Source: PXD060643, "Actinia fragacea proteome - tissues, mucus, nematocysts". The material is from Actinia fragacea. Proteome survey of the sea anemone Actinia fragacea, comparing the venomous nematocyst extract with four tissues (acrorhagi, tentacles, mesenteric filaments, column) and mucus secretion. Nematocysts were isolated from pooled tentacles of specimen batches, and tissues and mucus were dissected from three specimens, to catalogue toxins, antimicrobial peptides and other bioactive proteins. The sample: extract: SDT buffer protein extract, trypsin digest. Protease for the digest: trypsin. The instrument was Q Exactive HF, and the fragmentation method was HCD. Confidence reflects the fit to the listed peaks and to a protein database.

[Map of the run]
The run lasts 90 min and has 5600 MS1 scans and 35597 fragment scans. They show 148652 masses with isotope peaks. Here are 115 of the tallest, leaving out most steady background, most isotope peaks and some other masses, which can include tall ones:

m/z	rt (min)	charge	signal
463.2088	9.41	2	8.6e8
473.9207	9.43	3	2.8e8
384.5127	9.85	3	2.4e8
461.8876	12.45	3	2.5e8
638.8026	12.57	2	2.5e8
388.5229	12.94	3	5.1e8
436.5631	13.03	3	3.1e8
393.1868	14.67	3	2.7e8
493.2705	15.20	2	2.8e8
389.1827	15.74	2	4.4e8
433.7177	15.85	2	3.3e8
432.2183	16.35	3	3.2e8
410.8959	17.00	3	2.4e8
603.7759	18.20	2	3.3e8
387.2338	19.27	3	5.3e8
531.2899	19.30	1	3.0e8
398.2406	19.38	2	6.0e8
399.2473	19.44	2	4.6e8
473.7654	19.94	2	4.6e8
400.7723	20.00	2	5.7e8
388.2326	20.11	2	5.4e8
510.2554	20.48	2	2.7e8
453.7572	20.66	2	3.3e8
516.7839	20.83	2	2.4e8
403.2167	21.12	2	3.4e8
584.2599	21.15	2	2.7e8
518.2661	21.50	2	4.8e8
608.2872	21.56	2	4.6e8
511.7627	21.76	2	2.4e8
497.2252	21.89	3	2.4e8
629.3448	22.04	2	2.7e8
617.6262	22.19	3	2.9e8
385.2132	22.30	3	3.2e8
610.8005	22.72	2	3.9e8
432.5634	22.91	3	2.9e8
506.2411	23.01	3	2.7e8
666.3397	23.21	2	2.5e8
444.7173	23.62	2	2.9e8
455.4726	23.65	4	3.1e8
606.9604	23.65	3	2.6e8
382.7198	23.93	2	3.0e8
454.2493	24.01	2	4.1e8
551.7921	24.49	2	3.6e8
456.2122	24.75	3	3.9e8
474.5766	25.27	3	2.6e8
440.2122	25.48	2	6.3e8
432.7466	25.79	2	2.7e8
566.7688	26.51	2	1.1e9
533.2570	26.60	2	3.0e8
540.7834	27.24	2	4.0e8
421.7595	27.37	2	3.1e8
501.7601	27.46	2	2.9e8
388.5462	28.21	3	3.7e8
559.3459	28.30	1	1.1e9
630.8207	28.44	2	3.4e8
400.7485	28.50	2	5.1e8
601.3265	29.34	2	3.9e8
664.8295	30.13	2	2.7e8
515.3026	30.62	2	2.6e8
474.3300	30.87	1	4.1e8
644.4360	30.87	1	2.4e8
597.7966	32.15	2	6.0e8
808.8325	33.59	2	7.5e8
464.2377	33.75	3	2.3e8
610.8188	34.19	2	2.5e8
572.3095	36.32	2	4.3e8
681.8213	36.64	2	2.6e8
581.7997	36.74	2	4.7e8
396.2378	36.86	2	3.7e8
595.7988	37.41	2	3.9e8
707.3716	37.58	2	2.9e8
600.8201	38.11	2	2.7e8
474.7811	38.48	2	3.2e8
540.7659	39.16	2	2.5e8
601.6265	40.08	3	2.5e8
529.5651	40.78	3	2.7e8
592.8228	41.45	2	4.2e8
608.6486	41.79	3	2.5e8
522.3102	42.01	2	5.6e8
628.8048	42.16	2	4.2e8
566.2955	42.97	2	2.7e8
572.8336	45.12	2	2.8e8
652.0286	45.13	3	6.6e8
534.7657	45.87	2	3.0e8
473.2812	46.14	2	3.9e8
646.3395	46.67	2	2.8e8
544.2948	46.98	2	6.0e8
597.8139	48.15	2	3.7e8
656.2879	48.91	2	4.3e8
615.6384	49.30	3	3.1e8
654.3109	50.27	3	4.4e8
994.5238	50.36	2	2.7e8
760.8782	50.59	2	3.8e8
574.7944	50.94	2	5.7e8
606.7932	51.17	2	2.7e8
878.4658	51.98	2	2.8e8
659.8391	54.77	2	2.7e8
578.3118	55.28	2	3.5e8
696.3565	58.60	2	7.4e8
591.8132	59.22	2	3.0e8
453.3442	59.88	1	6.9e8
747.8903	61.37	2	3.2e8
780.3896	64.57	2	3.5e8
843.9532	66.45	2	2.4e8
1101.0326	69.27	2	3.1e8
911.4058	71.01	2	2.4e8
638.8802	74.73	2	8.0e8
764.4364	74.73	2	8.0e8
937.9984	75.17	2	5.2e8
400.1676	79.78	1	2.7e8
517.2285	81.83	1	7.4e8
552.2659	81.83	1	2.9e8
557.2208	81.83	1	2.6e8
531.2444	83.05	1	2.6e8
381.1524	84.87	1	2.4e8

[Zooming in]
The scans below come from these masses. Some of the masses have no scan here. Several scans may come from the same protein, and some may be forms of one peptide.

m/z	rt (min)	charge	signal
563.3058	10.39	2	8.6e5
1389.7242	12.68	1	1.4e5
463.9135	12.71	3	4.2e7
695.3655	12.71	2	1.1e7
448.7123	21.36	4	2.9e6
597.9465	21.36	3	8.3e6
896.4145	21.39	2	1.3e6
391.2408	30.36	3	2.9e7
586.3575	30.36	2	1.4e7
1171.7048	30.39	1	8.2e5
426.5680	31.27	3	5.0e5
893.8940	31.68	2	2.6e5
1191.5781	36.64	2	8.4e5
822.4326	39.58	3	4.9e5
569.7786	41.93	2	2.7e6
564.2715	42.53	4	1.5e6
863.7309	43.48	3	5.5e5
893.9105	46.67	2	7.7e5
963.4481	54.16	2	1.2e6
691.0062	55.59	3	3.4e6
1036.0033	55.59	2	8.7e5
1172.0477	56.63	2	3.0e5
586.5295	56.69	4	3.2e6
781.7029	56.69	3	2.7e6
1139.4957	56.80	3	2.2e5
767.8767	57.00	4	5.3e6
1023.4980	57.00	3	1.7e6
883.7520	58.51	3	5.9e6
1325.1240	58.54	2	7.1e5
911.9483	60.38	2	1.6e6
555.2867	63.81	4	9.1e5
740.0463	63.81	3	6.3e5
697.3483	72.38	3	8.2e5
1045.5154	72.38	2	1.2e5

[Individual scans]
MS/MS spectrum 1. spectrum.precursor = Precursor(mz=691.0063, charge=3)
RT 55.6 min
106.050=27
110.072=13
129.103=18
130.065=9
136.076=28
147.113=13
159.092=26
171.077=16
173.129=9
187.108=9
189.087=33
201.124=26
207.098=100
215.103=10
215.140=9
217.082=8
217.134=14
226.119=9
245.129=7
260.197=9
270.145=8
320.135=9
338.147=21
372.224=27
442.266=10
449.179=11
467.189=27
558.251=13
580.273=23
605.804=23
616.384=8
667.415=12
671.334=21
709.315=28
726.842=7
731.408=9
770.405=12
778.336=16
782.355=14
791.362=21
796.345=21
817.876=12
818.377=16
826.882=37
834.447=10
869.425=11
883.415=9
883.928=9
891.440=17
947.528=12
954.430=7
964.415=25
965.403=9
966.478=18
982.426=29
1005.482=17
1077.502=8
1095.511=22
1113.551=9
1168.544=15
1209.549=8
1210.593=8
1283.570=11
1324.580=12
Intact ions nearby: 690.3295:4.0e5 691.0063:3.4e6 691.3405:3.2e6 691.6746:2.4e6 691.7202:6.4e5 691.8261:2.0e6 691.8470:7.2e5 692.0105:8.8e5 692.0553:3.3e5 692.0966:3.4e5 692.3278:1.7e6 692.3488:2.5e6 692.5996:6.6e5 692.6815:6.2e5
Suggested sequence: EAHELESWINDKEAIVTS 99%
From: Spectrin alpha chain, non-erythrocytic 1-like (LOC116308157, A0A6P8J9G7, Actinia tenebrosa)
Interpreted peaks:
  106.050 y1
  110.072 imm. H
  159.092 imm. W
  173.129 int VT-CO
  189.087 y2-H2O
  201.124 int VT
  207.098 y2
  217.082 int ES
  320.135 b3-H2O
  338.147 b3
  442.266 int KEAI
  449.179 b4-H2O
  467.189 b4
  580.273 b5
  709.315 b6
  726.842 b12²⁺
  778.336 b7-H2O
  782.355 b13-H2O²⁺
  791.362 b13²⁺
  796.345 b7
  817.876 b14-H2O²⁺
  818.377 b14-H2O²⁺+i
  826.882 b14²⁺
  954.430 a8
  964.415 b8-H2O
  982.426 b8
  1077.502 b9-H2O
  1095.511 b9
  1209.549 b10
  1324.580 b11

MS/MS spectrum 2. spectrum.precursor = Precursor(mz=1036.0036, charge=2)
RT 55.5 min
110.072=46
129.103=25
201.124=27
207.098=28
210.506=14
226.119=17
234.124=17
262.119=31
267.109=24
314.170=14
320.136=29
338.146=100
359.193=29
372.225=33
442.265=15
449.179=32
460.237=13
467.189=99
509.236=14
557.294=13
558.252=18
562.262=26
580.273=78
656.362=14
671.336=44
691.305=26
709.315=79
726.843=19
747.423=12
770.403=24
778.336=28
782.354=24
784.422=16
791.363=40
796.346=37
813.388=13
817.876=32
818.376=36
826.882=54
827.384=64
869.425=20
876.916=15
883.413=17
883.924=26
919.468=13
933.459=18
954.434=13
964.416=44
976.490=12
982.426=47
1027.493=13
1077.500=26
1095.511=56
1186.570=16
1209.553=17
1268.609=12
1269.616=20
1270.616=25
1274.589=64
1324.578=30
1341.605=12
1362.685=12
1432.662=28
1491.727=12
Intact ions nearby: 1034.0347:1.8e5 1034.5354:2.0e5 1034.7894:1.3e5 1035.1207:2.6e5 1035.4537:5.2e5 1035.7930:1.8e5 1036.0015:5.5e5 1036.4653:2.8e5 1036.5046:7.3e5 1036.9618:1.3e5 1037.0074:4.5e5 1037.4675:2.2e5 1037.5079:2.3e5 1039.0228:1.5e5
The same neutral mass as scan 1, at another charge and at about the same time. Recurring here: scan 1's b8, b9, b10, b11, b12²⁺, b13²⁺, b14²⁺ and y2.
Suggested sequence: EAHELESWINDKEAIVTS 99%
From: Spectrin alpha chain, non-erythrocytic 1-like (LOC116308157, A0A6P8J9G7, Actinia tenebrosa)
Interpreted peaks:
  110.072 imm. H
  201.124 int VT
  207.098 y2
  267.109 int HE
  314.170 int EAI
  320.136 b3-H2O
  338.146 b3
  442.265 int KEAI
  449.179 b4-H2O
  467.189 b4
  509.236 int HELE
  562.262 b5-H2O
  580.273 b5
  691.305 b6-H2O
  709.315 b6
  726.843 b12²⁺
  747.423 y7
  778.336 b7-H2O
  782.354 b13-H2O²⁺
  791.363 b13²⁺
  796.346 b7
  817.876 b14-H2O²⁺
  818.376 b14-NH3²⁺
  826.882 b14²⁺
  827.384 b14²⁺+i
  954.434 a8
  964.416 b8-H2O
  976.490 y9
  982.426 b8
  1027.493 prec-NH3²⁺
  1077.500 b9-H2O
  1095.511 b9
  1209.553 b10
  1324.578 b11
  1362.685 y12
  1491.727 y13

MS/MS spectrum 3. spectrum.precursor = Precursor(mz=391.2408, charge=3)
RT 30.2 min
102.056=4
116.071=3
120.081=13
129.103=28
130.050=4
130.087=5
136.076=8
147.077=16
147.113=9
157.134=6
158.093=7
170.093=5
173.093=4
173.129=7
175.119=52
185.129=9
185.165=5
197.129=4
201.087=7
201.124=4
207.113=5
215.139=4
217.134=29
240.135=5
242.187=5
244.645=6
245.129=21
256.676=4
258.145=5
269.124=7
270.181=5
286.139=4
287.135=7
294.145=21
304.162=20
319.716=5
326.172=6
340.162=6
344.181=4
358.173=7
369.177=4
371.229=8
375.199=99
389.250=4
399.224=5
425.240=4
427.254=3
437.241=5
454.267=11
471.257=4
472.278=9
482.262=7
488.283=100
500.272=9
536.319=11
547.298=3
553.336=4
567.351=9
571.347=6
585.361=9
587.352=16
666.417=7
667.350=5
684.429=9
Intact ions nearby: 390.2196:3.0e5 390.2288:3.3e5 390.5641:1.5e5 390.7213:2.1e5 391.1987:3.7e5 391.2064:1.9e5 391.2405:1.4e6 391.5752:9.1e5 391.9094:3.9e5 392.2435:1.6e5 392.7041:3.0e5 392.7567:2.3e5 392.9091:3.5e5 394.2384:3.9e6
Suggested sequence: IKELTVLAER 95%
From: Spectrin alpha chain, non-erythrocytic 1-like (LOC116308157, A0A6P8J9G7, Actinia tenebrosa)
Interpreted peaks:
  102.056 imm. E
  157.134 int LA-CO
  158.093 y1-NH3
  173.093 int AE-CO
  173.129 int TV-CO
  175.119 y1
  185.129 int LA
  197.129 int LT-H2O
  201.087 int AE
  201.124 int TV
  215.139 int LT
  240.135 int KE-H2O
  242.187 b2
  244.645 y4²⁺
  258.145 int KE
  287.135 y2-NH3
  304.162 y2
  326.172 int ELT-H2O
  344.181 int ELT
  358.173 y3-NH3
  371.229 b3
  375.199 y3
  471.257 y4-NH3
  472.278 int KELT
  488.283 y4
  567.351 b5-H2O
  585.361 b5
  587.352 y5
  666.417 b6-H2O
  684.429 b6

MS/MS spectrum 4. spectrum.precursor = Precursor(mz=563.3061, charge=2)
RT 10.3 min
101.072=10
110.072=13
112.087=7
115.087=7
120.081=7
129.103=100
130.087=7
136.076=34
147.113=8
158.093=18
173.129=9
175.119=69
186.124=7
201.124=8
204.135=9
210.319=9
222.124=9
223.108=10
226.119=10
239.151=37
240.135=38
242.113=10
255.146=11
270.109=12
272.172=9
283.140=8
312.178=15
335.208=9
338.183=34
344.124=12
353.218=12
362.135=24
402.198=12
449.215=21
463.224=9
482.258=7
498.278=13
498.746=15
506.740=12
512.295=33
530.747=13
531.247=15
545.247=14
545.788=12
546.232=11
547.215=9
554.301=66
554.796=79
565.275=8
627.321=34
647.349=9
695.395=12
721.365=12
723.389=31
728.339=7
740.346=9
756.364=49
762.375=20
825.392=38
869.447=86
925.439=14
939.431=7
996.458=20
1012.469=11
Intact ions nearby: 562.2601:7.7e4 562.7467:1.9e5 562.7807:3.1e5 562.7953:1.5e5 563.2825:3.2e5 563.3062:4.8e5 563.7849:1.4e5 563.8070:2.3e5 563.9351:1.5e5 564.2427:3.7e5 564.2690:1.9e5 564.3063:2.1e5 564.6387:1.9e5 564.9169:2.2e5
Suggested sequence: QKLEDSIHR 99%
From: Spectrin alpha chain, non-erythrocytic 1-like (LOC116308157, A0A6P8J9G7, Actinia tenebrosa)
Interpreted peaks:
  101.072 a1
  110.072 imm. H
  112.087 imm. R-NH3
  158.093 y1-NH3
  173.129 int SI-CO
  175.119 y1
  201.124 int SI
  239.151 b2-H2O
  240.135 b2-NH3
  312.178 y2
  338.183 int SIH
  353.218 b3-NH3
  482.258 b4-NH3
  512.295 y4
  554.301 prec-H2O²⁺
  554.796 prec-NH3²⁺
  627.321 y5
  756.364 y6
  869.447 y7

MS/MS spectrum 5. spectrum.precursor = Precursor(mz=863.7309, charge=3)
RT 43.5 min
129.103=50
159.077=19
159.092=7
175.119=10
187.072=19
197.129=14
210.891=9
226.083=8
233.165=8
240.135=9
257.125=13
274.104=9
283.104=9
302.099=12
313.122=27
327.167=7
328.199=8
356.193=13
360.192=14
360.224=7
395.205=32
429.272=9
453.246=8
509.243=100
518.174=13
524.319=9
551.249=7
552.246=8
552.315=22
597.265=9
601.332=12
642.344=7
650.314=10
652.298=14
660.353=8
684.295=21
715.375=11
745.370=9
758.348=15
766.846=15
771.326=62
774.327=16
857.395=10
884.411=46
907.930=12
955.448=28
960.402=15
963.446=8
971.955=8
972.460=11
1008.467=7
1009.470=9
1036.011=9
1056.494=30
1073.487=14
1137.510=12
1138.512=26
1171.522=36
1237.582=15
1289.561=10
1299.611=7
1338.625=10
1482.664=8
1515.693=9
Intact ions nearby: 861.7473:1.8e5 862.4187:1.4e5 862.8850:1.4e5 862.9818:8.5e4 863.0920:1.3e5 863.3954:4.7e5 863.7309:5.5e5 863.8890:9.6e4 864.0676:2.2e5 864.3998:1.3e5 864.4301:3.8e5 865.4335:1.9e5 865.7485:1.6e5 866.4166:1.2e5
Suggested sequence: DADDTKQWISEKDTALSSSDYGR at M+1 99%
From: Spectrin alpha chain, non-erythrocytic 1-like (LOC116308157, A0A6P8J9G7, Actinia tenebrosa)
Interpreted peaks:
  159.077 a2
  159.092 imm. W
  175.119 y1
  187.072 b2
  274.104 a3
  302.099 b3
  395.205 y3
  518.174 b5
  597.265 y5
  650.314 y12²⁺
  684.295 y6
  758.348 y14²⁺
  766.846 b13²⁺
  771.326 y7
  774.327 b7
  857.395 prec-H2O³⁺
  884.411 y8
  907.930 y16²⁺
  955.448 y9
  960.402 b8
  963.446 y17-NH3²⁺
  971.955 y17²⁺
  972.460 y17²⁺+i
  1036.011 y18²⁺
  1056.494 y10
  1073.487 b9
  1171.522 y11
  1289.561 b11
  1299.611 y12
  1515.693 y14

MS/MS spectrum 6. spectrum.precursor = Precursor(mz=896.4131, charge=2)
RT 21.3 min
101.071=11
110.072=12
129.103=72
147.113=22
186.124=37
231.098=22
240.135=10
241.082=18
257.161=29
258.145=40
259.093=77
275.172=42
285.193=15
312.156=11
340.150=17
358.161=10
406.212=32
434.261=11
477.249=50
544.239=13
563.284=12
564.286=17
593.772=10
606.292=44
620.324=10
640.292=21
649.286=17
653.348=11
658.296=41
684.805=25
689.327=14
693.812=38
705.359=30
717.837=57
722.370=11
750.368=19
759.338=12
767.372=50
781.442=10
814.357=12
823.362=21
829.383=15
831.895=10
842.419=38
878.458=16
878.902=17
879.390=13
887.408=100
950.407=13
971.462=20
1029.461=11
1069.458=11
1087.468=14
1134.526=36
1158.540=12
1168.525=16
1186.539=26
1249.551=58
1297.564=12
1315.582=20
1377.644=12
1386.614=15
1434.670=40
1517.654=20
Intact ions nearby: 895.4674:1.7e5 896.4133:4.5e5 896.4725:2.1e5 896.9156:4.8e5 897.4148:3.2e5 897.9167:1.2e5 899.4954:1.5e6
Suggested sequence: EEVGKDYEHVEAMQK 99%
From: Spectrin alpha chain, non-erythrocytic 1-like (LOC116308157, A0A6P8J9G7, Actinia tenebrosa)
Interpreted peaks:
  101.071 imm. Q
  110.072 imm. H
  129.103 y1-H2O
  147.113 y1
  186.124 int GK
  231.098 a2
  241.082 b2-H2O
  257.161 y2-H2O
  258.145 y2-NH3
  259.093 b2
  275.172 y2
  285.193 int VGK
  340.150 b3-H2O
  358.161 b3
  406.212 y3
  477.249 y4
  544.239 b9²⁺
  593.772 b10²⁺
  606.292 y5
  640.292 b6-H2O
  649.286 b11-H2O²⁺
  684.805 b12-H2O²⁺
  689.327 y11²⁺
  693.812 b12²⁺
  705.359 y6
  717.837 y12²⁺
  759.338 b13²⁺
  767.372 y13²⁺
  814.357 b14-H2O²⁺
  823.362 b14²⁺
  831.895 y14²⁺
  842.419 y7
  887.408 prec-H2O²⁺
  950.407 b8
  971.462 y8
  1069.458 b9-H2O
  1087.468 b9
  1134.526 y9
  1158.540 a10
  1168.525 b10-H2O
  1186.539 b10
  1249.551 y10
  1297.564 b11-H2O
  1315.582 b11
  1377.644 y11
  1386.614 b12
  1434.670 y12
  1517.654 b13

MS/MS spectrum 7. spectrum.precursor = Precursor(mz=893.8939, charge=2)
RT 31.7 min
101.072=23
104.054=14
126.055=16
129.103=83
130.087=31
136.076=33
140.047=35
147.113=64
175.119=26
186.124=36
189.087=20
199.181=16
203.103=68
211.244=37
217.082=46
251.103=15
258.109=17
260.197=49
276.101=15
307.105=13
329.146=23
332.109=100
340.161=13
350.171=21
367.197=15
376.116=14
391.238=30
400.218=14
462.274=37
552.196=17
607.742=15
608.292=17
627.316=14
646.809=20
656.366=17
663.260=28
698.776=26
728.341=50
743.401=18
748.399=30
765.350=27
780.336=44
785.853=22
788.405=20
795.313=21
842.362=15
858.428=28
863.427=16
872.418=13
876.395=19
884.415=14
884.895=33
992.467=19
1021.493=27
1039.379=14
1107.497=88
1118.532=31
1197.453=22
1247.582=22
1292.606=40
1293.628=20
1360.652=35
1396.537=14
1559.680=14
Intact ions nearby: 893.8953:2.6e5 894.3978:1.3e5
Suggested sequence: SEDYGKDEDSAQAMLK 99%
From: Spectrin alpha chain, non-erythrocytic 1-like (LOC116308157, A0A6P8J9G7, Actinia tenebrosa)
Interpreted peaks:
  101.072 imm. Q
  104.054 imm. M
  129.103 y1-H2O
  130.087 y1-NH3
  136.076 imm. Y
  147.113 y1
  186.124 int GK
  189.087 a2
  217.082 b2
  260.197 y2
  332.109 b3
  391.238 y3
  462.274 y4
  552.196 b5
  646.809 y12²⁺
  663.260 b12²⁺
  698.776 b13²⁺
  728.341 y13²⁺
  748.399 y7
  785.853 y14²⁺
  795.313 b7
  863.427 y8
  884.895 prec-H2O²⁺
  992.467 y9
  1039.379 b9
  1107.497 y10
  1197.453 b11
  1292.606 y12
  1396.537 b13

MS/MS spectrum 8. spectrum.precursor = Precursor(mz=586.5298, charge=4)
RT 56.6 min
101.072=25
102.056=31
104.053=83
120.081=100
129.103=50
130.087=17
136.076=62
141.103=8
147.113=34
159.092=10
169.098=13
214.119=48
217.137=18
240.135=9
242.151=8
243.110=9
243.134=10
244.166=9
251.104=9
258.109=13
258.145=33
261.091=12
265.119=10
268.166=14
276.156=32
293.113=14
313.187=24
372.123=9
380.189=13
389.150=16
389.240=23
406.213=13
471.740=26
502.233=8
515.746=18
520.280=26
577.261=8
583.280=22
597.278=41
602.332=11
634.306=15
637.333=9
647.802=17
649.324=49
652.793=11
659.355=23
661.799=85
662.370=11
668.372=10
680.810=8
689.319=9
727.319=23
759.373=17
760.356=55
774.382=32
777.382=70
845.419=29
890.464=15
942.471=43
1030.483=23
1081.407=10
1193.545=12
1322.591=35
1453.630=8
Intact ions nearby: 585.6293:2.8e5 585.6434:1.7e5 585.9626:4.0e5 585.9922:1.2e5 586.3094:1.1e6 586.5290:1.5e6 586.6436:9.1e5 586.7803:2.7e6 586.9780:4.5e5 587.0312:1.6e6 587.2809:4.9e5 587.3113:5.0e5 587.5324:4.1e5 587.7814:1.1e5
Suggested sequence: LKEEHYTEYEMIQEMIEK 99%
From: Spectrin alpha chain, non-erythrocytic 1-like (LOC116308157, A0A6P8J9G7, Actinia tenebrosa)
Interpreted peaks:
  101.072 imm. Q
  102.056 imm. E
  104.053 imm. M
  129.103 y1-H2O
  130.087 y1-NH3
  136.076 imm. Y
  147.113 y1
  242.151 int IQ
  243.134 int IE
  258.109 int QE
  258.145 y2-H2O
  261.091 int EM
  265.119 int YT
  276.156 y2
  293.113 int EY
  380.189 y6-H2O²⁺
  389.150 int QEM
  389.240 y3
  502.233 int EMIQ
  515.746 b8²⁺
  520.280 y4
  597.278 b9²⁺
  637.333 b5
  649.324 y5
  652.793 b10-H2O²⁺
  661.799 b10²⁺
  727.319 b11²⁺
  759.373 y6-H2O
  760.356 y6-NH3
  777.382 y6
  890.464 y7
  1030.483 b8
  1193.545 b9
  1322.591 b10
  1453.630 b11

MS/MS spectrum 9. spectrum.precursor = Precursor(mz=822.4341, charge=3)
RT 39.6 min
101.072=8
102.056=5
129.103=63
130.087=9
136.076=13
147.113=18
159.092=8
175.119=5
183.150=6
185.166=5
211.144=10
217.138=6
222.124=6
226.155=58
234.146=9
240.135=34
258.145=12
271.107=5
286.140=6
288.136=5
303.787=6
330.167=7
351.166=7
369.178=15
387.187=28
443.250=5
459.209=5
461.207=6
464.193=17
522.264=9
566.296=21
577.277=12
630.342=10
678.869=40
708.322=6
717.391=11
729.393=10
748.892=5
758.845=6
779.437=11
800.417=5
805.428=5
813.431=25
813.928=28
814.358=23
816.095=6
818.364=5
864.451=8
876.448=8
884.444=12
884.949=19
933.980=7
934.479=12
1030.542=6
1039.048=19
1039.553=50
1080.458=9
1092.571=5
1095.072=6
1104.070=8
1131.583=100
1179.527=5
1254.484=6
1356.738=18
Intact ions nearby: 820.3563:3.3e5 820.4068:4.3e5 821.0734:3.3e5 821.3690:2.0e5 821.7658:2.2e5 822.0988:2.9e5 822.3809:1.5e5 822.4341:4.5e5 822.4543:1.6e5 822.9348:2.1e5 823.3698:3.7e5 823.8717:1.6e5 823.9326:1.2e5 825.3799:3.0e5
Suggested sequence: EKEPLVSSTNTGKDLFGAQNLSK at M+2 90%
From: Spectrin alpha chain, non-erythrocytic 1-like (LOC116308157, A0A6P8J9G7, Actinia tenebrosa)
Interpreted peaks:
  101.072 imm. Q
  102.056 a1
  129.103 y1-H2O
  130.087 y1-NH3
  147.113 y1
  234.146 y2
  240.135 b2-H2O
  258.145 b2
  369.178 b3-H2O
  387.187 b3
  630.342 y12-H2O²⁺
  717.391 y7
  800.417 b15²⁺
  816.095 prec-NH3³⁺
  864.451 y8
  884.444 y17²⁺
  884.949 y17²⁺+i
  933.980 y18²⁺
  934.479 y18²⁺+i
  1030.542 y20-NH3²⁺
  1039.048 y20²⁺
  1039.553 y20²⁺+i
  1092.571 y10

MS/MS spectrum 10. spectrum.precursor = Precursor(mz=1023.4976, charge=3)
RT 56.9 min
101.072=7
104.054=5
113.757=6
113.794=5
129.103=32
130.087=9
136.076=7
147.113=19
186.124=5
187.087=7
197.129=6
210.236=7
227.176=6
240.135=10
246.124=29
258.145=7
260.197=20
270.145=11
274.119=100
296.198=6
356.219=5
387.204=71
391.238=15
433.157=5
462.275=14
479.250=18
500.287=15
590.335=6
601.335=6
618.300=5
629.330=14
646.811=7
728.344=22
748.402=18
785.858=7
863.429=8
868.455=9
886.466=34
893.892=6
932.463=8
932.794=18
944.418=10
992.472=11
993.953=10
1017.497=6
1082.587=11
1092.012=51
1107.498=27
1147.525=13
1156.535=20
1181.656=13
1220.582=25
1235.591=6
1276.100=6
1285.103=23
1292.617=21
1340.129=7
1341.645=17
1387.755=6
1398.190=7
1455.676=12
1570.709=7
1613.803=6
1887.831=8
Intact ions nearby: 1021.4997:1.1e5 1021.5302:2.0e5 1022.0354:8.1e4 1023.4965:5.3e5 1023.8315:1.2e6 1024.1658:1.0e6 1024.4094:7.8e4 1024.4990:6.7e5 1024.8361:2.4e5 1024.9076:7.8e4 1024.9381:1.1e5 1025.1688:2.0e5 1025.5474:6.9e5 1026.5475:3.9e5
Against scan 7, the neutral mass is about 1281.70 Da heavier. The peaks in common include that scan's y7, y8, y9, y10, y12, y12²⁺, y13²⁺ and y14²⁺. Shifted by that mass: scan 7's b3 to 1613.803 (b14 here).
Suggested sequence: SWLLEKEPVVTSEDYGKDEDSAQAMLK 99%
From: Spectrin alpha chain, non-erythrocytic 1-like (LOC116308157, A0A6P8J9G7, Actinia tenebrosa)
Interpreted peaks:
  101.072 imm. Q
  104.054 imm. M
  129.103 y1-H2O
  130.087 y1-NH3
  136.076 imm. Y
  147.113 y1
  186.124 int GK
  197.129 int PV
  227.176 int LL
  240.135 int EK-H2O
  246.124 a2
  258.145 int EK
  260.197 y2
  274.119 b2
  296.198 int PVV
  356.219 int LLE
  387.204 b3
  391.238 y3
  433.157 int TSED
  462.275 y4
  500.287 b4
  590.335 y5
  601.335 a5
  618.300 y11²⁺
  629.330 b5
  646.811 y12²⁺
  728.344 y13²⁺
  748.402 y7
  785.858 y14²⁺
  863.429 y8
  868.455 b7-H2O
  886.466 b7
  893.892 y16²⁺
  932.463 y25³⁺
  932.794 y25³⁺+i
  944.418 y17²⁺
  992.472 y9
  993.953 y18²⁺
  1017.497 prec-H2O³⁺
  1082.587 b9
  1092.012 y20²⁺
  1107.498 y10
  1147.525 y21-H2O²⁺
  1156.535 y21²⁺
  1181.656 b10
  1220.582 y22²⁺
  1235.591 y11
  1276.100 y23-H2O²⁺
  1285.103 y23²⁺
  1292.617 y12
  1341.645 y24²⁺
  1398.190 y25²⁺
  1455.676 y13
  1570.709 y14
  1613.803 b14
  1887.831 y17

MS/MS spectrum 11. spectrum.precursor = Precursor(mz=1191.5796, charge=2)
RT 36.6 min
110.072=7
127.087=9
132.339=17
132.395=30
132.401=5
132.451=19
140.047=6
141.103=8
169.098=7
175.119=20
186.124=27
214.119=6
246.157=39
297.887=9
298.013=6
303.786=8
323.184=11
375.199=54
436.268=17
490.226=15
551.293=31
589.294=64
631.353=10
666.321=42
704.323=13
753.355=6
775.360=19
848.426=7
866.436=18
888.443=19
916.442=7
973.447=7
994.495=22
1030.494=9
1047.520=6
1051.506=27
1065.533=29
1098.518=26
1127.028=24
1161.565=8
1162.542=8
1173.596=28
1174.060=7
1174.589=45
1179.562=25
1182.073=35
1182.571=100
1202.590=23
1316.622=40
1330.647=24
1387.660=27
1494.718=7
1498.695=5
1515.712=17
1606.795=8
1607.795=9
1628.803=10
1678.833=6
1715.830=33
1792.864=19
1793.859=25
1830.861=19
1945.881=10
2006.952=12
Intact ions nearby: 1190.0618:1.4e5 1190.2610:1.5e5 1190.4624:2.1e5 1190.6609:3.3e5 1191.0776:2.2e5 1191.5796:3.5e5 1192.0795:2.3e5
Suggested sequence: KGHLDDSLQAHQYLADVDEAR at M+1 99%
From: Spectrin alpha chain, non-erythrocytic 1-like (LOC116308157, A0A6P8J9G7, Actinia tenebrosa)
Interpreted peaks:
  110.072 imm. H
  169.098 b2-NH3
  175.119 y1
  186.124 b2
  246.157 y2
  323.184 b3
  375.199 y3
  436.268 b4
  490.226 y4
  551.293 b5
  589.294 y5
  666.321 b6
  704.323 y6
  753.355 b7
  775.360 y7
  848.426 b8-H2O
  866.436 b8
  888.443 y8
  973.447 y17²⁺
  994.495 b9
  1047.520 b10-H2O
  1051.506 y9
  1065.533 b10
  1098.518 y19²⁺
  1127.028 y20²⁺
  1161.565 y10-H2O
  1162.542 y10-NH3
  1174.589 a11
  1179.562 y10
  1182.073 prec-H2O²⁺
  1182.571 prec-NH3²⁺
  1202.590 b11
  1316.622 y11
  1330.647 b12
  1387.660 y12
  1498.695 y13-NH3
  1515.712 y13
  1606.795 b14
  1607.795 b14+i
  1628.803 y14
  1715.830 y15
  1792.864 b16
  1793.859 b16+i
  1830.861 y16
  1945.881 y17
  2006.952 b18

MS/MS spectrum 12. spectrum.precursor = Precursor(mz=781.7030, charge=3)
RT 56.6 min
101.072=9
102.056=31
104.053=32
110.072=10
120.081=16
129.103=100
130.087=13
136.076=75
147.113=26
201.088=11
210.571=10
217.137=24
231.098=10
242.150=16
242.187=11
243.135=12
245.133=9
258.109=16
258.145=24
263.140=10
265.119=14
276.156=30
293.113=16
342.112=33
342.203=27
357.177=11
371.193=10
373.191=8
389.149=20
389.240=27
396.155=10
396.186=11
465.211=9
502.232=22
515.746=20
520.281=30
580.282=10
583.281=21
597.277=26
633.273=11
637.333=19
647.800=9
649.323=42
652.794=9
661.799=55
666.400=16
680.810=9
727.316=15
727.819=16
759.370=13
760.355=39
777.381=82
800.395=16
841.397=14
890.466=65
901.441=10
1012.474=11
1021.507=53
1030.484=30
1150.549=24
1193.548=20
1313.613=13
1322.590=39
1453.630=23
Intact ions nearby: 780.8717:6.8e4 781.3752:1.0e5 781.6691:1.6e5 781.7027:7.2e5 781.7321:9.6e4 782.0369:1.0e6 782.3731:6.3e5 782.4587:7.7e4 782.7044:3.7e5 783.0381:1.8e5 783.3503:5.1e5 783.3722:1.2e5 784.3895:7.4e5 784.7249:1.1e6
Same neutral mass as scan 8, in a different charge state and at about the same time. Shared peaks include scan 8's b11²⁺, y1, y2, y3, y4, y5, y6 and y7.
Suggested sequence: LKEEHYTEYEMIQEMIEK 99%
From: Spectrin alpha chain, non-erythrocytic 1-like (LOC116308157, A0A6P8J9G7, Actinia tenebrosa)
Interpreted peaks:
  101.072 imm. Q
  102.056 imm. E
  104.053 imm. M
  110.072 imm. H
  129.103 y1-H2O
  130.087 y1-NH3
  136.076 imm. Y
  147.113 y1
  217.137 int MI-CO
  231.098 int TE
  242.150 int IQ
  242.187 b2
  243.135 int IE
  245.133 int MI
  258.109 int QE
  258.145 y2-H2O
  265.119 int YT
  276.156 y2
  293.113 int EY
  371.193 int IQE
  373.191 int MIQ
  389.149 int QEM
  389.240 y3
  396.155 int EEH
  502.232 int EMIQ
  515.746 b8²⁺
  520.281 y4
  597.277 b9²⁺
  637.333 b5
  649.323 y5
  652.794 b10-H2O²⁺
  661.799 b10²⁺
  727.316 b11²⁺
  727.819 b11²⁺+i
  759.370 y6-H2O
  760.355 y6-NH3
  777.381 y6
  800.395 b6
  890.466 y7
  901.441 b7
  1012.474 b8-H2O
  1021.507 y8
  1030.484 b8
  1150.549 y9
  1193.548 b9
  1313.613 y10
  1322.590 b10
  1453.630 b11

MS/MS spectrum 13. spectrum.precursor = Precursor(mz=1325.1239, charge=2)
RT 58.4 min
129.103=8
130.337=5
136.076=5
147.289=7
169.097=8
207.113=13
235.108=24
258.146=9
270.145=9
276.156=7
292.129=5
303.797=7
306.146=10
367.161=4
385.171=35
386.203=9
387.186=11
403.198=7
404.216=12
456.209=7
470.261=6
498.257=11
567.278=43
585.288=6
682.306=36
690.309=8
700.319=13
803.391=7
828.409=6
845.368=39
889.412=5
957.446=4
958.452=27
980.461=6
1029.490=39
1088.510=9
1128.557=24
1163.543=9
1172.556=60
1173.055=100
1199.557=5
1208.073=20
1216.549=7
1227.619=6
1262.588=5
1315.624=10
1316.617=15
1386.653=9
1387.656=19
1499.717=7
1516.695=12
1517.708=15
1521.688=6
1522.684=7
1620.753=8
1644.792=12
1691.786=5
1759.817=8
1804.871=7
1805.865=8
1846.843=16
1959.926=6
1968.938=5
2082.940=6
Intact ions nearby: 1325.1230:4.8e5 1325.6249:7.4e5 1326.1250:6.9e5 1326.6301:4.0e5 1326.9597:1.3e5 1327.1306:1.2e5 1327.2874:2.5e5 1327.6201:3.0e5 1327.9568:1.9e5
Suggested sequence: SFAPATDISDKEC[Carbamidomethyl]VVALYDYQEK 99%
From: Spectrin alpha chain, non-erythrocytic 1-like (LOC116308157, A0A6P8J9G7, Actinia tenebrosa)
Interpreted peaks:
  129.103 y1-H2O
  136.076 imm. Y
  169.097 int AP
  207.113 a2
  235.108 b2
  258.146 y2-H2O
  270.145 int PAT
  276.156 y2
  292.129 int YQ
  306.146 b3
  385.171 int PATD
  386.203 y3-H2O
  387.186 y3-NH3
  403.198 b4
  404.216 y3
  498.257 int PATDI
  567.278 y4
  585.288 int PATDIS
  682.306 y5
  690.309 b7
  803.391 b8
  845.368 y6
  958.452 y7
  980.461 y16²⁺
  1029.490 y8
  1088.510 y18²⁺
  1128.557 y9
  1163.543 y20-H2O²⁺
  1172.556 y20²⁺
  1173.055 y20²⁺+i
  1199.557 y21-NH3²⁺
  1208.073 y21²⁺
  1227.619 y10
  1262.588 b12
  1316.617 prec-NH3²⁺
  1387.656 y11
  1516.695 y12
  1517.708 y12+i
  1521.688 b14
  1522.684 b14+i
  1620.753 b15
  1644.792 y13
  1691.786 b16
  1759.817 y14
  1804.871 b17
  1805.865 b17+i
  1846.843 y15
  1959.926 y16
  2082.940 b19

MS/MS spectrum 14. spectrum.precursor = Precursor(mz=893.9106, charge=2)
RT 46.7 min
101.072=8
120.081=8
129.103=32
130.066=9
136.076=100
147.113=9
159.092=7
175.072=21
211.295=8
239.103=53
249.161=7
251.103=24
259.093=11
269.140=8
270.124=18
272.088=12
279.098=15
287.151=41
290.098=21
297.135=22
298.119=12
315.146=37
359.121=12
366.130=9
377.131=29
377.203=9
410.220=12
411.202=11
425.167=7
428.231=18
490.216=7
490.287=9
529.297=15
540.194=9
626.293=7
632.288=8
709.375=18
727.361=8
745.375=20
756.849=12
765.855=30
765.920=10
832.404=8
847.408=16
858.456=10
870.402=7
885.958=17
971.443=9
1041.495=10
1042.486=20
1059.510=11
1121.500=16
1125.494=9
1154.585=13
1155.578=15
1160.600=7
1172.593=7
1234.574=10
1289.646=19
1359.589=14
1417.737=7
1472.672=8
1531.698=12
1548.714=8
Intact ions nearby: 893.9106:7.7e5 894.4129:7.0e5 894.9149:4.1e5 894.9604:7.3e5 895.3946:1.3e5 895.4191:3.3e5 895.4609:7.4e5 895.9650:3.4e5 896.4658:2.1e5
Suggested sequence: QWISEKDTALSSSDYG 90%
From: Spectrin alpha chain, non-erythrocytic 1-like (LOC116308157, A0A6P8J9G7, Actinia tenebrosa)
Interpreted peaks:
  101.072 a1
  136.076 imm. Y
  159.092 imm. W
  175.072 int SS
  239.103 y2
  251.103 int DY-CO
  272.088 int SSD-H2O
  279.098 int DY
  287.151 a2
  290.098 int SSD
  297.135 b2-H2O
  298.119 b2-NH3
  315.146 b2
  366.130 int SDY
  377.131 int SSSD
  410.220 b3-H2O
  411.202 b3-NH3
  428.231 b3
  626.293 b5-H2O
  765.855 b14-H2O²⁺
  870.402 b7-NH3
  971.443 b8-NH3
  1041.495 b9-H2O
  1042.486 b9-NH3
  1059.510 b9
  1154.585 b10-H2O
  1155.578 b10-NH3
  1172.593 b10
  1359.589 y13
  1472.672 y14
  1531.698 b14-NH3
  1548.714 b14

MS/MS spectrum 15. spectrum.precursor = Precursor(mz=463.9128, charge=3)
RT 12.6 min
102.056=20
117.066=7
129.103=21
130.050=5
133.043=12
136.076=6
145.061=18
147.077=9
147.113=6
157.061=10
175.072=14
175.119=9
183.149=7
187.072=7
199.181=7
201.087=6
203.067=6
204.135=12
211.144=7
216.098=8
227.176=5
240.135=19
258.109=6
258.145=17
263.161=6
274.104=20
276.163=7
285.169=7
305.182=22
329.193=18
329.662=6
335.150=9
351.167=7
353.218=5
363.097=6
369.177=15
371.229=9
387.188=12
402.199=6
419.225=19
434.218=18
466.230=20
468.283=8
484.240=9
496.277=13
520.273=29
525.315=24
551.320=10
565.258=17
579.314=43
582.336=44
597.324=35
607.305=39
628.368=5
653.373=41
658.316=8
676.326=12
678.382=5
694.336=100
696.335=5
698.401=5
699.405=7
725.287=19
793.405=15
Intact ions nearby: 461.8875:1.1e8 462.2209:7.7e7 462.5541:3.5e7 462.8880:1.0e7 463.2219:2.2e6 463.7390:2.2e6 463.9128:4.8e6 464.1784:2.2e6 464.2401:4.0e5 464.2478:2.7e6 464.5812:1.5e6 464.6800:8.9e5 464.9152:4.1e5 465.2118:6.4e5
Suggested sequence: EKEPLVSSTNTGK 99%
From: Spectrin alpha chain, non-erythrocytic 1-like (LOC116308157, A0A6P8J9G7, Actinia tenebrosa)
Interpreted peaks:
  102.056 a1
  129.103 y1-H2O
  147.077 int SS-CO
  147.113 y1
  157.061 int SS-H2O
  175.072 int SS
  183.149 int PL-CO
  204.135 y2
  211.144 int PL
  216.098 int TN
  240.135 b2-H2O
  258.145 b2
  305.182 y3
  369.177 b3-H2O
  387.188 b3
  402.199 y4-NH3
  419.225 y4
  466.230 b4-H2O
  468.283 int KEPL
  484.240 b4
  520.273 y5
  579.314 b5-H2O
  597.324 b5
  607.305 y6
  676.326 y7-H2O
  678.382 b6-H2O
  694.336 y7
  793.405 y8

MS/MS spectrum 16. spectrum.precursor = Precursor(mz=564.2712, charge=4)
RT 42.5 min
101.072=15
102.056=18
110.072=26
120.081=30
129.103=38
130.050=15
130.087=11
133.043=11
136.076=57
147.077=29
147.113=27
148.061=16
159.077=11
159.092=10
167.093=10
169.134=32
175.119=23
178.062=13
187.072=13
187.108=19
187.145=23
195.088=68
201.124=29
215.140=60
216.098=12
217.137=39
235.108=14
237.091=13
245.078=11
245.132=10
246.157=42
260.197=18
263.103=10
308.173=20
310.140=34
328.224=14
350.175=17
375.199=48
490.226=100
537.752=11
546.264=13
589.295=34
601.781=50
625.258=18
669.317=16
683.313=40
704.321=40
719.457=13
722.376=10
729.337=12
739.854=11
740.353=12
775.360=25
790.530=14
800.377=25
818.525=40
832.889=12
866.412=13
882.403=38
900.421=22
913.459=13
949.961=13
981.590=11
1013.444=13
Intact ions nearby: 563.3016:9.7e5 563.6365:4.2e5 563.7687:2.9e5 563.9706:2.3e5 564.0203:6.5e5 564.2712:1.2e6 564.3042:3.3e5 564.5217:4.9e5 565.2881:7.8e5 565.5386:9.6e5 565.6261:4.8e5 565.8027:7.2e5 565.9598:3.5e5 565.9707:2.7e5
Suggested sequence: GHLDDSLQAHQYLADVDEAR at M+1 99%
From: Spectrin alpha chain, non-erythrocytic 1-like (LOC116308157, A0A6P8J9G7, Actinia tenebrosa)
Interpreted peaks:
  101.072 imm. Q
  102.056 imm. E
  110.072 imm. H
  136.076 imm. Y
  159.077 int AD-CO
  167.093 a2
  175.119 y1
  187.072 int AD
  195.088 b2
  201.124 int SL
  245.078 int DE
  246.157 y2
  308.173 b3
  375.199 y3
  490.226 y4
  537.752 b10²⁺
  589.295 y5
  601.781 b11²⁺
  625.258 b6
  683.313 b12²⁺
  704.321 y6
  739.854 b13²⁺
  740.353 b13²⁺+i
  775.360 y7
  832.889 b15²⁺

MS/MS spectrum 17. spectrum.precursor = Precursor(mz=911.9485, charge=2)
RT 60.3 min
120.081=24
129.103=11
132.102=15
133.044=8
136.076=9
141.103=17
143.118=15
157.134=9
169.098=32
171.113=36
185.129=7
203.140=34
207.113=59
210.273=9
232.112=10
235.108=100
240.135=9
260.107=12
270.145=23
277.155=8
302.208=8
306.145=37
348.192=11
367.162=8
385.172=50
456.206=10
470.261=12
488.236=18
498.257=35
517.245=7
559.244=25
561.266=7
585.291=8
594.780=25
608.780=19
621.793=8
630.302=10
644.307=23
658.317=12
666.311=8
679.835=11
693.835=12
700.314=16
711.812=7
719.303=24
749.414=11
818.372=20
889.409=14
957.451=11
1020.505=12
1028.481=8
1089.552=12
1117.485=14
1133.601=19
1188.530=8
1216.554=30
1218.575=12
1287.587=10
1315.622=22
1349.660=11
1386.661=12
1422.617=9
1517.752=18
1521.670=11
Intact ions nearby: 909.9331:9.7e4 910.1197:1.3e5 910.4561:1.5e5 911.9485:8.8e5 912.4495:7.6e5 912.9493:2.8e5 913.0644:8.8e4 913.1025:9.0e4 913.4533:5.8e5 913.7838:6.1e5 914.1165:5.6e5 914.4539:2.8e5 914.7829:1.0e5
Relative to scan 13, the neutral mass is about 826.35 Da lighter. The peaks in common include that scan's b2 and b3. Moved by the same mass: scan 13's y7 to 132.102 (y1 here), y8 to 203.140 (y2 here), y9 to 302.208 (y3 here), y15 to 1020.505 (y9 here).
Suggested sequence: SFAPATDISDKEC[Carbamidomethyl]VVAL 99%
From: Spectrin alpha chain, non-erythrocytic 1-like (LOC116308157, A0A6P8J9G7, Actinia tenebrosa)
Interpreted peaks:
  120.081 imm. F
  132.102 y1
  133.044 imm. C(cam)
  185.129 y2-H2O
  203.140 y2
  207.113 a2
  235.108 b2
  240.135 int APA
  270.145 int PAT
  302.208 y3
  306.145 b3
  385.172 int PATD
  498.257 int PATDI
  517.245 int KEC[Carbamidomethyl]V
  585.291 int PATDIS
  711.812 b13²⁺
  1020.505 y9
  1133.601 y10
  1349.660 y12
  1422.617 b13
  1517.752 y14

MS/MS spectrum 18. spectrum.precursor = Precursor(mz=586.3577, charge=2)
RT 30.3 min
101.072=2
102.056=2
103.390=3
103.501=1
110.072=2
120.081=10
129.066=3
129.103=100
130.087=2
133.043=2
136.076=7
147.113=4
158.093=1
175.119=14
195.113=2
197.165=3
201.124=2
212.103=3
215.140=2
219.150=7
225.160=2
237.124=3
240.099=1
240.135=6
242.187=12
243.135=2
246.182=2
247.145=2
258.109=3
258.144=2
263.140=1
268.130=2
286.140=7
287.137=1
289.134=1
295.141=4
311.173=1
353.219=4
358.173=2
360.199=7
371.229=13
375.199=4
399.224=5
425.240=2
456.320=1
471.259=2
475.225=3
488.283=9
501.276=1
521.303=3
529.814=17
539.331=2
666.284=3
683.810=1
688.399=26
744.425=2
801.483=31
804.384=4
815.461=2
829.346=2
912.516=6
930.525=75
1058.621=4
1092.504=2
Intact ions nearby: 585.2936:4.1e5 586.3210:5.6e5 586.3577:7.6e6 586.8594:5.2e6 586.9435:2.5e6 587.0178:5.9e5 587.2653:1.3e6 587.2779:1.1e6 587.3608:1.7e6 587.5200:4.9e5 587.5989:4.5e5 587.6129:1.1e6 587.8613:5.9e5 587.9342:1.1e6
The same neutral mass as scan 3, at another charge and at about the same time. Shared peaks include that scan's b2, b3, y1, y3 and y4.
Suggested sequence: IKELTVLAER 99%
From: Spectrin alpha chain, non-erythrocytic 1-like (LOC116308157, A0A6P8J9G7, Actinia tenebrosa)
Interpreted peaks:
  102.056 imm. E
  158.093 y1-NH3
  175.119 y1
  201.124 int TV
  215.140 int LT
  225.160 b2-NH3
  240.135 int KE-H2O
  242.187 b2
  243.135 int EL
  258.144 int KE
  287.137 y2-NH3
  353.219 b3-H2O
  358.173 y3-NH3
  371.229 b3
  375.199 y3
  471.259 y4-NH3
  488.283 y4
  521.303 y9-NH3²⁺
  529.814 y9²⁺
  688.399 y6
  801.483 y7
  912.516 y8-H2O
  930.525 y8
  1058.621 y9
Apparently also in the isolation window: VFEQYC[Carbamidomethyl]KDTIDGQR, 3+, precursor 586.94. Ions: b2 247.145, y3 360.199, y4 475.225, y7 804.384, y9 1092.504

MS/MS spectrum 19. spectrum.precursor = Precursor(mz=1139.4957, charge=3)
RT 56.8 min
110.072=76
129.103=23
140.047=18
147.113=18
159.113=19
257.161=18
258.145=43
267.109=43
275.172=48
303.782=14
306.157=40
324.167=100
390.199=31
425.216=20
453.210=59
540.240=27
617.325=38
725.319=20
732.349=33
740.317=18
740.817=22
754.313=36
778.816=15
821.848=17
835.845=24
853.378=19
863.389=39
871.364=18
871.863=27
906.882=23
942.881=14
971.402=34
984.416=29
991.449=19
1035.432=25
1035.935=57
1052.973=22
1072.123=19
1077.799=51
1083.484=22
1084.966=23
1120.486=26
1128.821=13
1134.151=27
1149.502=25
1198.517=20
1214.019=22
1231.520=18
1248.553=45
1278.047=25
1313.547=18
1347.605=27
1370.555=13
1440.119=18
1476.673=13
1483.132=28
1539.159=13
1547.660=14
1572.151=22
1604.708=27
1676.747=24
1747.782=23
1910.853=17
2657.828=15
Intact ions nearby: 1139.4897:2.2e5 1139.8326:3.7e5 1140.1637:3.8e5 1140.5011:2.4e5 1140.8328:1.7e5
Suggested sequence: none found

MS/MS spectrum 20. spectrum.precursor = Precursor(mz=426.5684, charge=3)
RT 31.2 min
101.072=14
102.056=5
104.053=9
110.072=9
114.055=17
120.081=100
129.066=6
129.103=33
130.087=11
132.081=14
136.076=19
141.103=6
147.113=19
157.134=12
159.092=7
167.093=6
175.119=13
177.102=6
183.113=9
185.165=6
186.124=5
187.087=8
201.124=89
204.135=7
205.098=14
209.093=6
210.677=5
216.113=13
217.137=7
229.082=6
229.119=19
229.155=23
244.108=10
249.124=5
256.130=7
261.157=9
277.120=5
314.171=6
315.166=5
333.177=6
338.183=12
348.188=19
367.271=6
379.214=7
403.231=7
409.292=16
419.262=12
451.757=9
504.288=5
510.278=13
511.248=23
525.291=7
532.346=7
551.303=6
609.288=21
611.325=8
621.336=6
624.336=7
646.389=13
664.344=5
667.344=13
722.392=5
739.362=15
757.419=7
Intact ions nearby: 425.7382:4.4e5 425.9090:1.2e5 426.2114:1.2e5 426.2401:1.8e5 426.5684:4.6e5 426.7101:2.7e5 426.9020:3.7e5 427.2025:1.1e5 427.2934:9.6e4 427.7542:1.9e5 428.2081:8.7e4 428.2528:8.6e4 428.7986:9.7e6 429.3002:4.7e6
Suggested sequence: DLFGAQNLSK[Carbamidomethyl]K 75%
From: Spectrin alpha chain, non-erythrocytic 1-like (LOC116308157, A0A6P8J9G7, Actinia tenebrosa), if the peptide is right
Interpreted peaks:
  101.072 imm. Q
  120.081 imm. F
  129.103 y1-H2O
  130.087 y1-NH3
  147.113 y1
  201.124 a2
  229.119 b2
  315.166 int NLS
  348.188 a3
  379.214 y6-NH3²⁺
  419.262 y3
  451.757 y8²⁺
  525.291 y9²⁺
  532.346 y4
  646.389 y5
  757.419 y6-NH3

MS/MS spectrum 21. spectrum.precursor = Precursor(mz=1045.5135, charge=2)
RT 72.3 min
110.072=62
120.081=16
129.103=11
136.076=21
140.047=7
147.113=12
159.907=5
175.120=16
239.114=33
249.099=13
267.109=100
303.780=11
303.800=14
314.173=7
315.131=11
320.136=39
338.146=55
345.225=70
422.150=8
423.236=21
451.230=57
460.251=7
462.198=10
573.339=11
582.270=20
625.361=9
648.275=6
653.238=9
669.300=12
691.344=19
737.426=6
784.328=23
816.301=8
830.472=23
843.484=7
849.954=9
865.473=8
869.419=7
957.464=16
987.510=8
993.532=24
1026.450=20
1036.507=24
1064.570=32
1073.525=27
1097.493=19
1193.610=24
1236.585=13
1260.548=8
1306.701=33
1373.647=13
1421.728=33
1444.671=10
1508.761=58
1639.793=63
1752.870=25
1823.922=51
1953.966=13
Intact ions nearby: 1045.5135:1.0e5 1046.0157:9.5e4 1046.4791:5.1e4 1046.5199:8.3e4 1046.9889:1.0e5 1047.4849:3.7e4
Suggested sequence: HEAIMSDLEAYGTVIDGLR 99%
From: Spectrin alpha chain, non-erythrocytic 1-like (LOC116308157, A0A6P8J9G7, Actinia tenebrosa)
Interpreted peaks:
  110.072 imm. H
  136.076 imm. Y
  175.120 y1
  239.114 a2
  249.099 b2-H2O
  267.109 b2
  314.173 int EAI
  320.136 b3-H2O
  338.146 b3
  345.225 y3
  423.236 a4
  451.230 b4
  460.251 y4
  573.339 y5
  582.270 b5
  669.300 b6
  784.328 b7
  830.472 y8
  993.532 y9
  1026.450 b9
  1036.507 prec-H2O²⁺
  1064.570 y10
  1097.493 b10
  1193.610 y11
  1260.548 b11
  1306.701 y12
  1421.728 y13
  1508.761 y14
  1639.793 y15
  1752.870 y16
  1823.922 y17

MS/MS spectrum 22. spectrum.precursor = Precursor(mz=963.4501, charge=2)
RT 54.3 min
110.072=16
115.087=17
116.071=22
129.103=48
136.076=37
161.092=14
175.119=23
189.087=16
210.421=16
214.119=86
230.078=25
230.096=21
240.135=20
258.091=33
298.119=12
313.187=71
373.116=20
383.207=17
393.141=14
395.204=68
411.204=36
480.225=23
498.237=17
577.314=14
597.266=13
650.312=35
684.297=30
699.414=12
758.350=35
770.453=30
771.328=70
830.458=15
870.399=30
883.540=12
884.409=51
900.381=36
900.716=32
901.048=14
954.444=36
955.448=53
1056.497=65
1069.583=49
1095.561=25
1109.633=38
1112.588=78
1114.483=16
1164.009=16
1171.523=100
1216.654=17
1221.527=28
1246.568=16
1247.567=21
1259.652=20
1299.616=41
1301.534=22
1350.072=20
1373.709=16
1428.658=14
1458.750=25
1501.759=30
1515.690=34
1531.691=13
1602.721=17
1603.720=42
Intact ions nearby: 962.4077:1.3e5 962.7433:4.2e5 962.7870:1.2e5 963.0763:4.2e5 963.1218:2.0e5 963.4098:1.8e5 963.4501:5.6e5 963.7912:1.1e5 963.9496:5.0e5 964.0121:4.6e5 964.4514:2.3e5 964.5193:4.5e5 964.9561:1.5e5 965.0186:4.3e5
Suggested sequence: [Gln->pyro-Glu]-QWISEKDTALSSSDYGR 99%
From: Spectrin alpha chain, non-erythrocytic 1-like (LOC116308157, A0A6P8J9G7, Actinia tenebrosa)
Interpreted peaks:
  136.076 imm. Y
  175.119 y1
  298.119 b2
  383.207 a3
  395.204 y3
  411.204 b3
  480.225 b4-H2O
  498.237 b4
  597.266 y5
  650.312 y12²⁺
  684.297 y6
  758.350 y14²⁺
  771.328 y7
  870.399 b7
  884.409 y8
  954.444 prec-H2O²⁺
  955.448 y9
  1056.497 y10
  1171.523 y11
  1299.616 y12
  1428.658 y13
  1515.690 y14
  1531.691 b14

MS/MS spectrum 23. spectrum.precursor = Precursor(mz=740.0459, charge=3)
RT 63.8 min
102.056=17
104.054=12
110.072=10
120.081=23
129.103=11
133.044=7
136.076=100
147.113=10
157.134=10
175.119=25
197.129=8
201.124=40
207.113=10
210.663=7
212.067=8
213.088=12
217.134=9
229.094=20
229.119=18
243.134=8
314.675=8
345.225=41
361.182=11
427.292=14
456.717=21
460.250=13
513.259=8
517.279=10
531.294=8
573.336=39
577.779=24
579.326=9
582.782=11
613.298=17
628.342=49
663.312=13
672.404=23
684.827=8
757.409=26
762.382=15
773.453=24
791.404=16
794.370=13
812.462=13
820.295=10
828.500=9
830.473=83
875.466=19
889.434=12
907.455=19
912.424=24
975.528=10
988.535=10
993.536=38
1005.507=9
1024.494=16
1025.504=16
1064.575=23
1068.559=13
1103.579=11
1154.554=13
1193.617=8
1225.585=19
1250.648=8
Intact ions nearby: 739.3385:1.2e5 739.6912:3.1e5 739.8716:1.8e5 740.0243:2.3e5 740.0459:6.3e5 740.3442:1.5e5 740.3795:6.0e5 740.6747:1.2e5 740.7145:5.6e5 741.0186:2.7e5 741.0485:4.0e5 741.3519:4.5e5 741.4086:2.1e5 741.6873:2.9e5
Compared with scan 21, this peptide measures about 128.10 Da heavier. The peaks in common include scan 21's y1, y3, y4, y5, y8, y9, y10 and y11. Moved by the same mass: scan 21's b4 to 579.326 (b5 here), b7 to 912.424 (b8 here), b9 to 1154.554 (b10 here), b10 to 1225.585 (b11 here).
Suggested sequence: KHEAIMSDLEAYGTVIDGLR 99%
From: Spectrin alpha chain, non-erythrocytic 1-like (LOC116308157, A0A6P8J9G7, Actinia tenebrosa)
Interpreted peaks:
  102.056 imm. E
  104.054 imm. M
  110.072 imm. H
  136.076 imm. Y
  175.119 y1
  201.124 int TV
  229.119 int DL
  345.225 y3
  456.717 b8²⁺
  460.250 y4
  513.259 b9²⁺
  573.336 y5
  577.779 b10²⁺
  579.326 b5
  613.298 b11²⁺
  672.404 y6
  773.453 y7
  812.462 y8-H2O
  830.473 y8
  912.424 b8
  975.528 y9-H2O
  993.536 y9
  1025.504 b9
  1064.575 y10
  1154.554 b10
  1193.617 y11
  1225.585 b11
Apparently also in the isolation window: ELHAVEDIPFPDVPPEVTSK, 3+, precursor 740.38. Ions: y1 147.113, b2 243.134, y7 757.409, b7 794.370, b8 907.455, y10 1068.559

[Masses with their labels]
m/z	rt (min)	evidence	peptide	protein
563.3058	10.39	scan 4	QKLEDSIHR	Spectrin alpha chain, non-erythrocytic 1-like (A0A6P8J9G7)
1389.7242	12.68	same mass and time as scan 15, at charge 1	EKEPLVSSTNTGK	Spectrin alpha chain, non-erythrocytic 1-like (A0A6P8J9G7)
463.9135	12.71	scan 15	EKEPLVSSTNTGK	Spectrin alpha chain, non-erythrocytic 1-like (A0A6P8J9G7)
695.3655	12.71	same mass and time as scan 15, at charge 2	EKEPLVSSTNTGK	Spectrin alpha chain, non-erythrocytic 1-like (A0A6P8J9G7)
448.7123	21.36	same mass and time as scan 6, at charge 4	EEVGKDYEHVEAMQK	Spectrin alpha chain, non-erythrocytic 1-like (A0A6P8J9G7)
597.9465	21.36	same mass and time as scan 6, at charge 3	EEVGKDYEHVEAMQK	Spectrin alpha chain, non-erythrocytic 1-like (A0A6P8J9G7)
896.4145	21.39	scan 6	EEVGKDYEHVEAMQK	Spectrin alpha chain, non-erythrocytic 1-like (A0A6P8J9G7)
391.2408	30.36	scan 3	IKELTVLAER	Spectrin alpha chain, non-erythrocytic 1-like (A0A6P8J9G7)
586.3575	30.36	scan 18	IKELTVLAER	Spectrin alpha chain, non-erythrocytic 1-like (A0A6P8J9G7)
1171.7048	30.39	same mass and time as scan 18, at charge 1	IKELTVLAER	Spectrin alpha chain, non-erythrocytic 1-like (A0A6P8J9G7)
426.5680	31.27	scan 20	DLFGAQNLSK[Carbamidomethyl]K (uncertain)	Spectrin alpha chain, non-erythrocytic 1-like (A0A6P8J9G7), if the peptide is right
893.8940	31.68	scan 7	SEDYGKDEDSAQAMLK	Spectrin alpha chain, non-erythrocytic 1-like (A0A6P8J9G7)
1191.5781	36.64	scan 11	KGHLDDSLQAHQYLADVDEAR at M+1	Spectrin alpha chain, non-erythrocytic 1-like (A0A6P8J9G7)
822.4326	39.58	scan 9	EKEPLVSSTNTGKDLFGAQNLSK at M+2	Spectrin alpha chain, non-erythrocytic 1-like (A0A6P8J9G7)
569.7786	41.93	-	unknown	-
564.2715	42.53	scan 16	GHLDDSLQAHQYLADVDEAR at M+1	Spectrin alpha chain, non-erythrocytic 1-like (A0A6P8J9G7)
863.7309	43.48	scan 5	DADDTKQWISEKDTALSSSDYGR at M+1	Spectrin alpha chain, non-erythrocytic 1-like (A0A6P8J9G7)
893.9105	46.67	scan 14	QWISEKDTALSSSDYG	Spectrin alpha chain, non-erythrocytic 1-like (A0A6P8J9G7)
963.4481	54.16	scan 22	[Gln->pyro-Glu]-QWISEKDTALSSSDYGR	Spectrin alpha chain, non-erythrocytic 1-like (A0A6P8J9G7)
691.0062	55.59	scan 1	EAHELESWINDKEAIVTS	Spectrin alpha chain, non-erythrocytic 1-like (A0A6P8J9G7)
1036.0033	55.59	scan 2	EAHELESWINDKEAIVTS	Spectrin alpha chain, non-erythrocytic 1-like (A0A6P8J9G7)
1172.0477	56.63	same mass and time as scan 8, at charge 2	LKEEHYTEYEMIQEMIEK	Spectrin alpha chain, non-erythrocytic 1-like (A0A6P8J9G7)
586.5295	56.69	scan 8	LKEEHYTEYEMIQEMIEK	Spectrin alpha chain, non-erythrocytic 1-like (A0A6P8J9G7)
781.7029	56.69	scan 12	LKEEHYTEYEMIQEMIEK	Spectrin alpha chain, non-erythrocytic 1-like (A0A6P8J9G7)
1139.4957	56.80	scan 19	unknown	-
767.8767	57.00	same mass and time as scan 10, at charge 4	SWLLEKEPVVTSEDYGKDEDSAQAMLK	Spectrin alpha chain, non-erythrocytic 1-like (A0A6P8J9G7)
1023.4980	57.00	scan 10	SWLLEKEPVVTSEDYGKDEDSAQAMLK	Spectrin alpha chain, non-erythrocytic 1-like (A0A6P8J9G7)
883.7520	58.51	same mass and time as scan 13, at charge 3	SFAPATDISDKEC[Carbamidomethyl]VVALYDYQEK	Spectrin alpha chain, non-erythrocytic 1-like (A0A6P8J9G7)
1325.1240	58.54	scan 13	SFAPATDISDKEC[Carbamidomethyl]VVALYDYQEK	Spectrin alpha chain, non-erythrocytic 1-like (A0A6P8J9G7)
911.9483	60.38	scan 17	SFAPATDISDKEC[Carbamidomethyl]VVAL	Spectrin alpha chain, non-erythrocytic 1-like (A0A6P8J9G7)
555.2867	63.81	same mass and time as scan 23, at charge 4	KHEAIMSDLEAYGTVIDGLR	Spectrin alpha chain, non-erythrocytic 1-like (A0A6P8J9G7)
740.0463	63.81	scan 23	KHEAIMSDLEAYGTVIDGLR	Spectrin alpha chain, non-erythrocytic 1-like (A0A6P8J9G7)
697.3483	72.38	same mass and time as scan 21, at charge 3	HEAIMSDLEAYGTVIDGLR	Spectrin alpha chain, non-erythrocytic 1-like (A0A6P8J9G7)
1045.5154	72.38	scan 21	HEAIMSDLEAYGTVIDGLR	Spectrin alpha chain, non-erythrocytic 1-like (A0A6P8J9G7)

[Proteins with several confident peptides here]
- Scans 1, 2, 3, 4, 5, 6, 7, 8, 9, 10, 11, 12, 13, 14, 15, 16, 17, 18, 21, 22 and 23: 18 peptides of Spectrin alpha chain, non-erythrocytic 1-like (LOC116308157, A0A6P8J9G7, Actinia tenebrosa). These scans cover residues 805-827, 886-953, 961-983, 1068-1076, 1082-1114, 1130-1157 and 1188-1210 of its 2414 residues. Scan 20 may belong here too.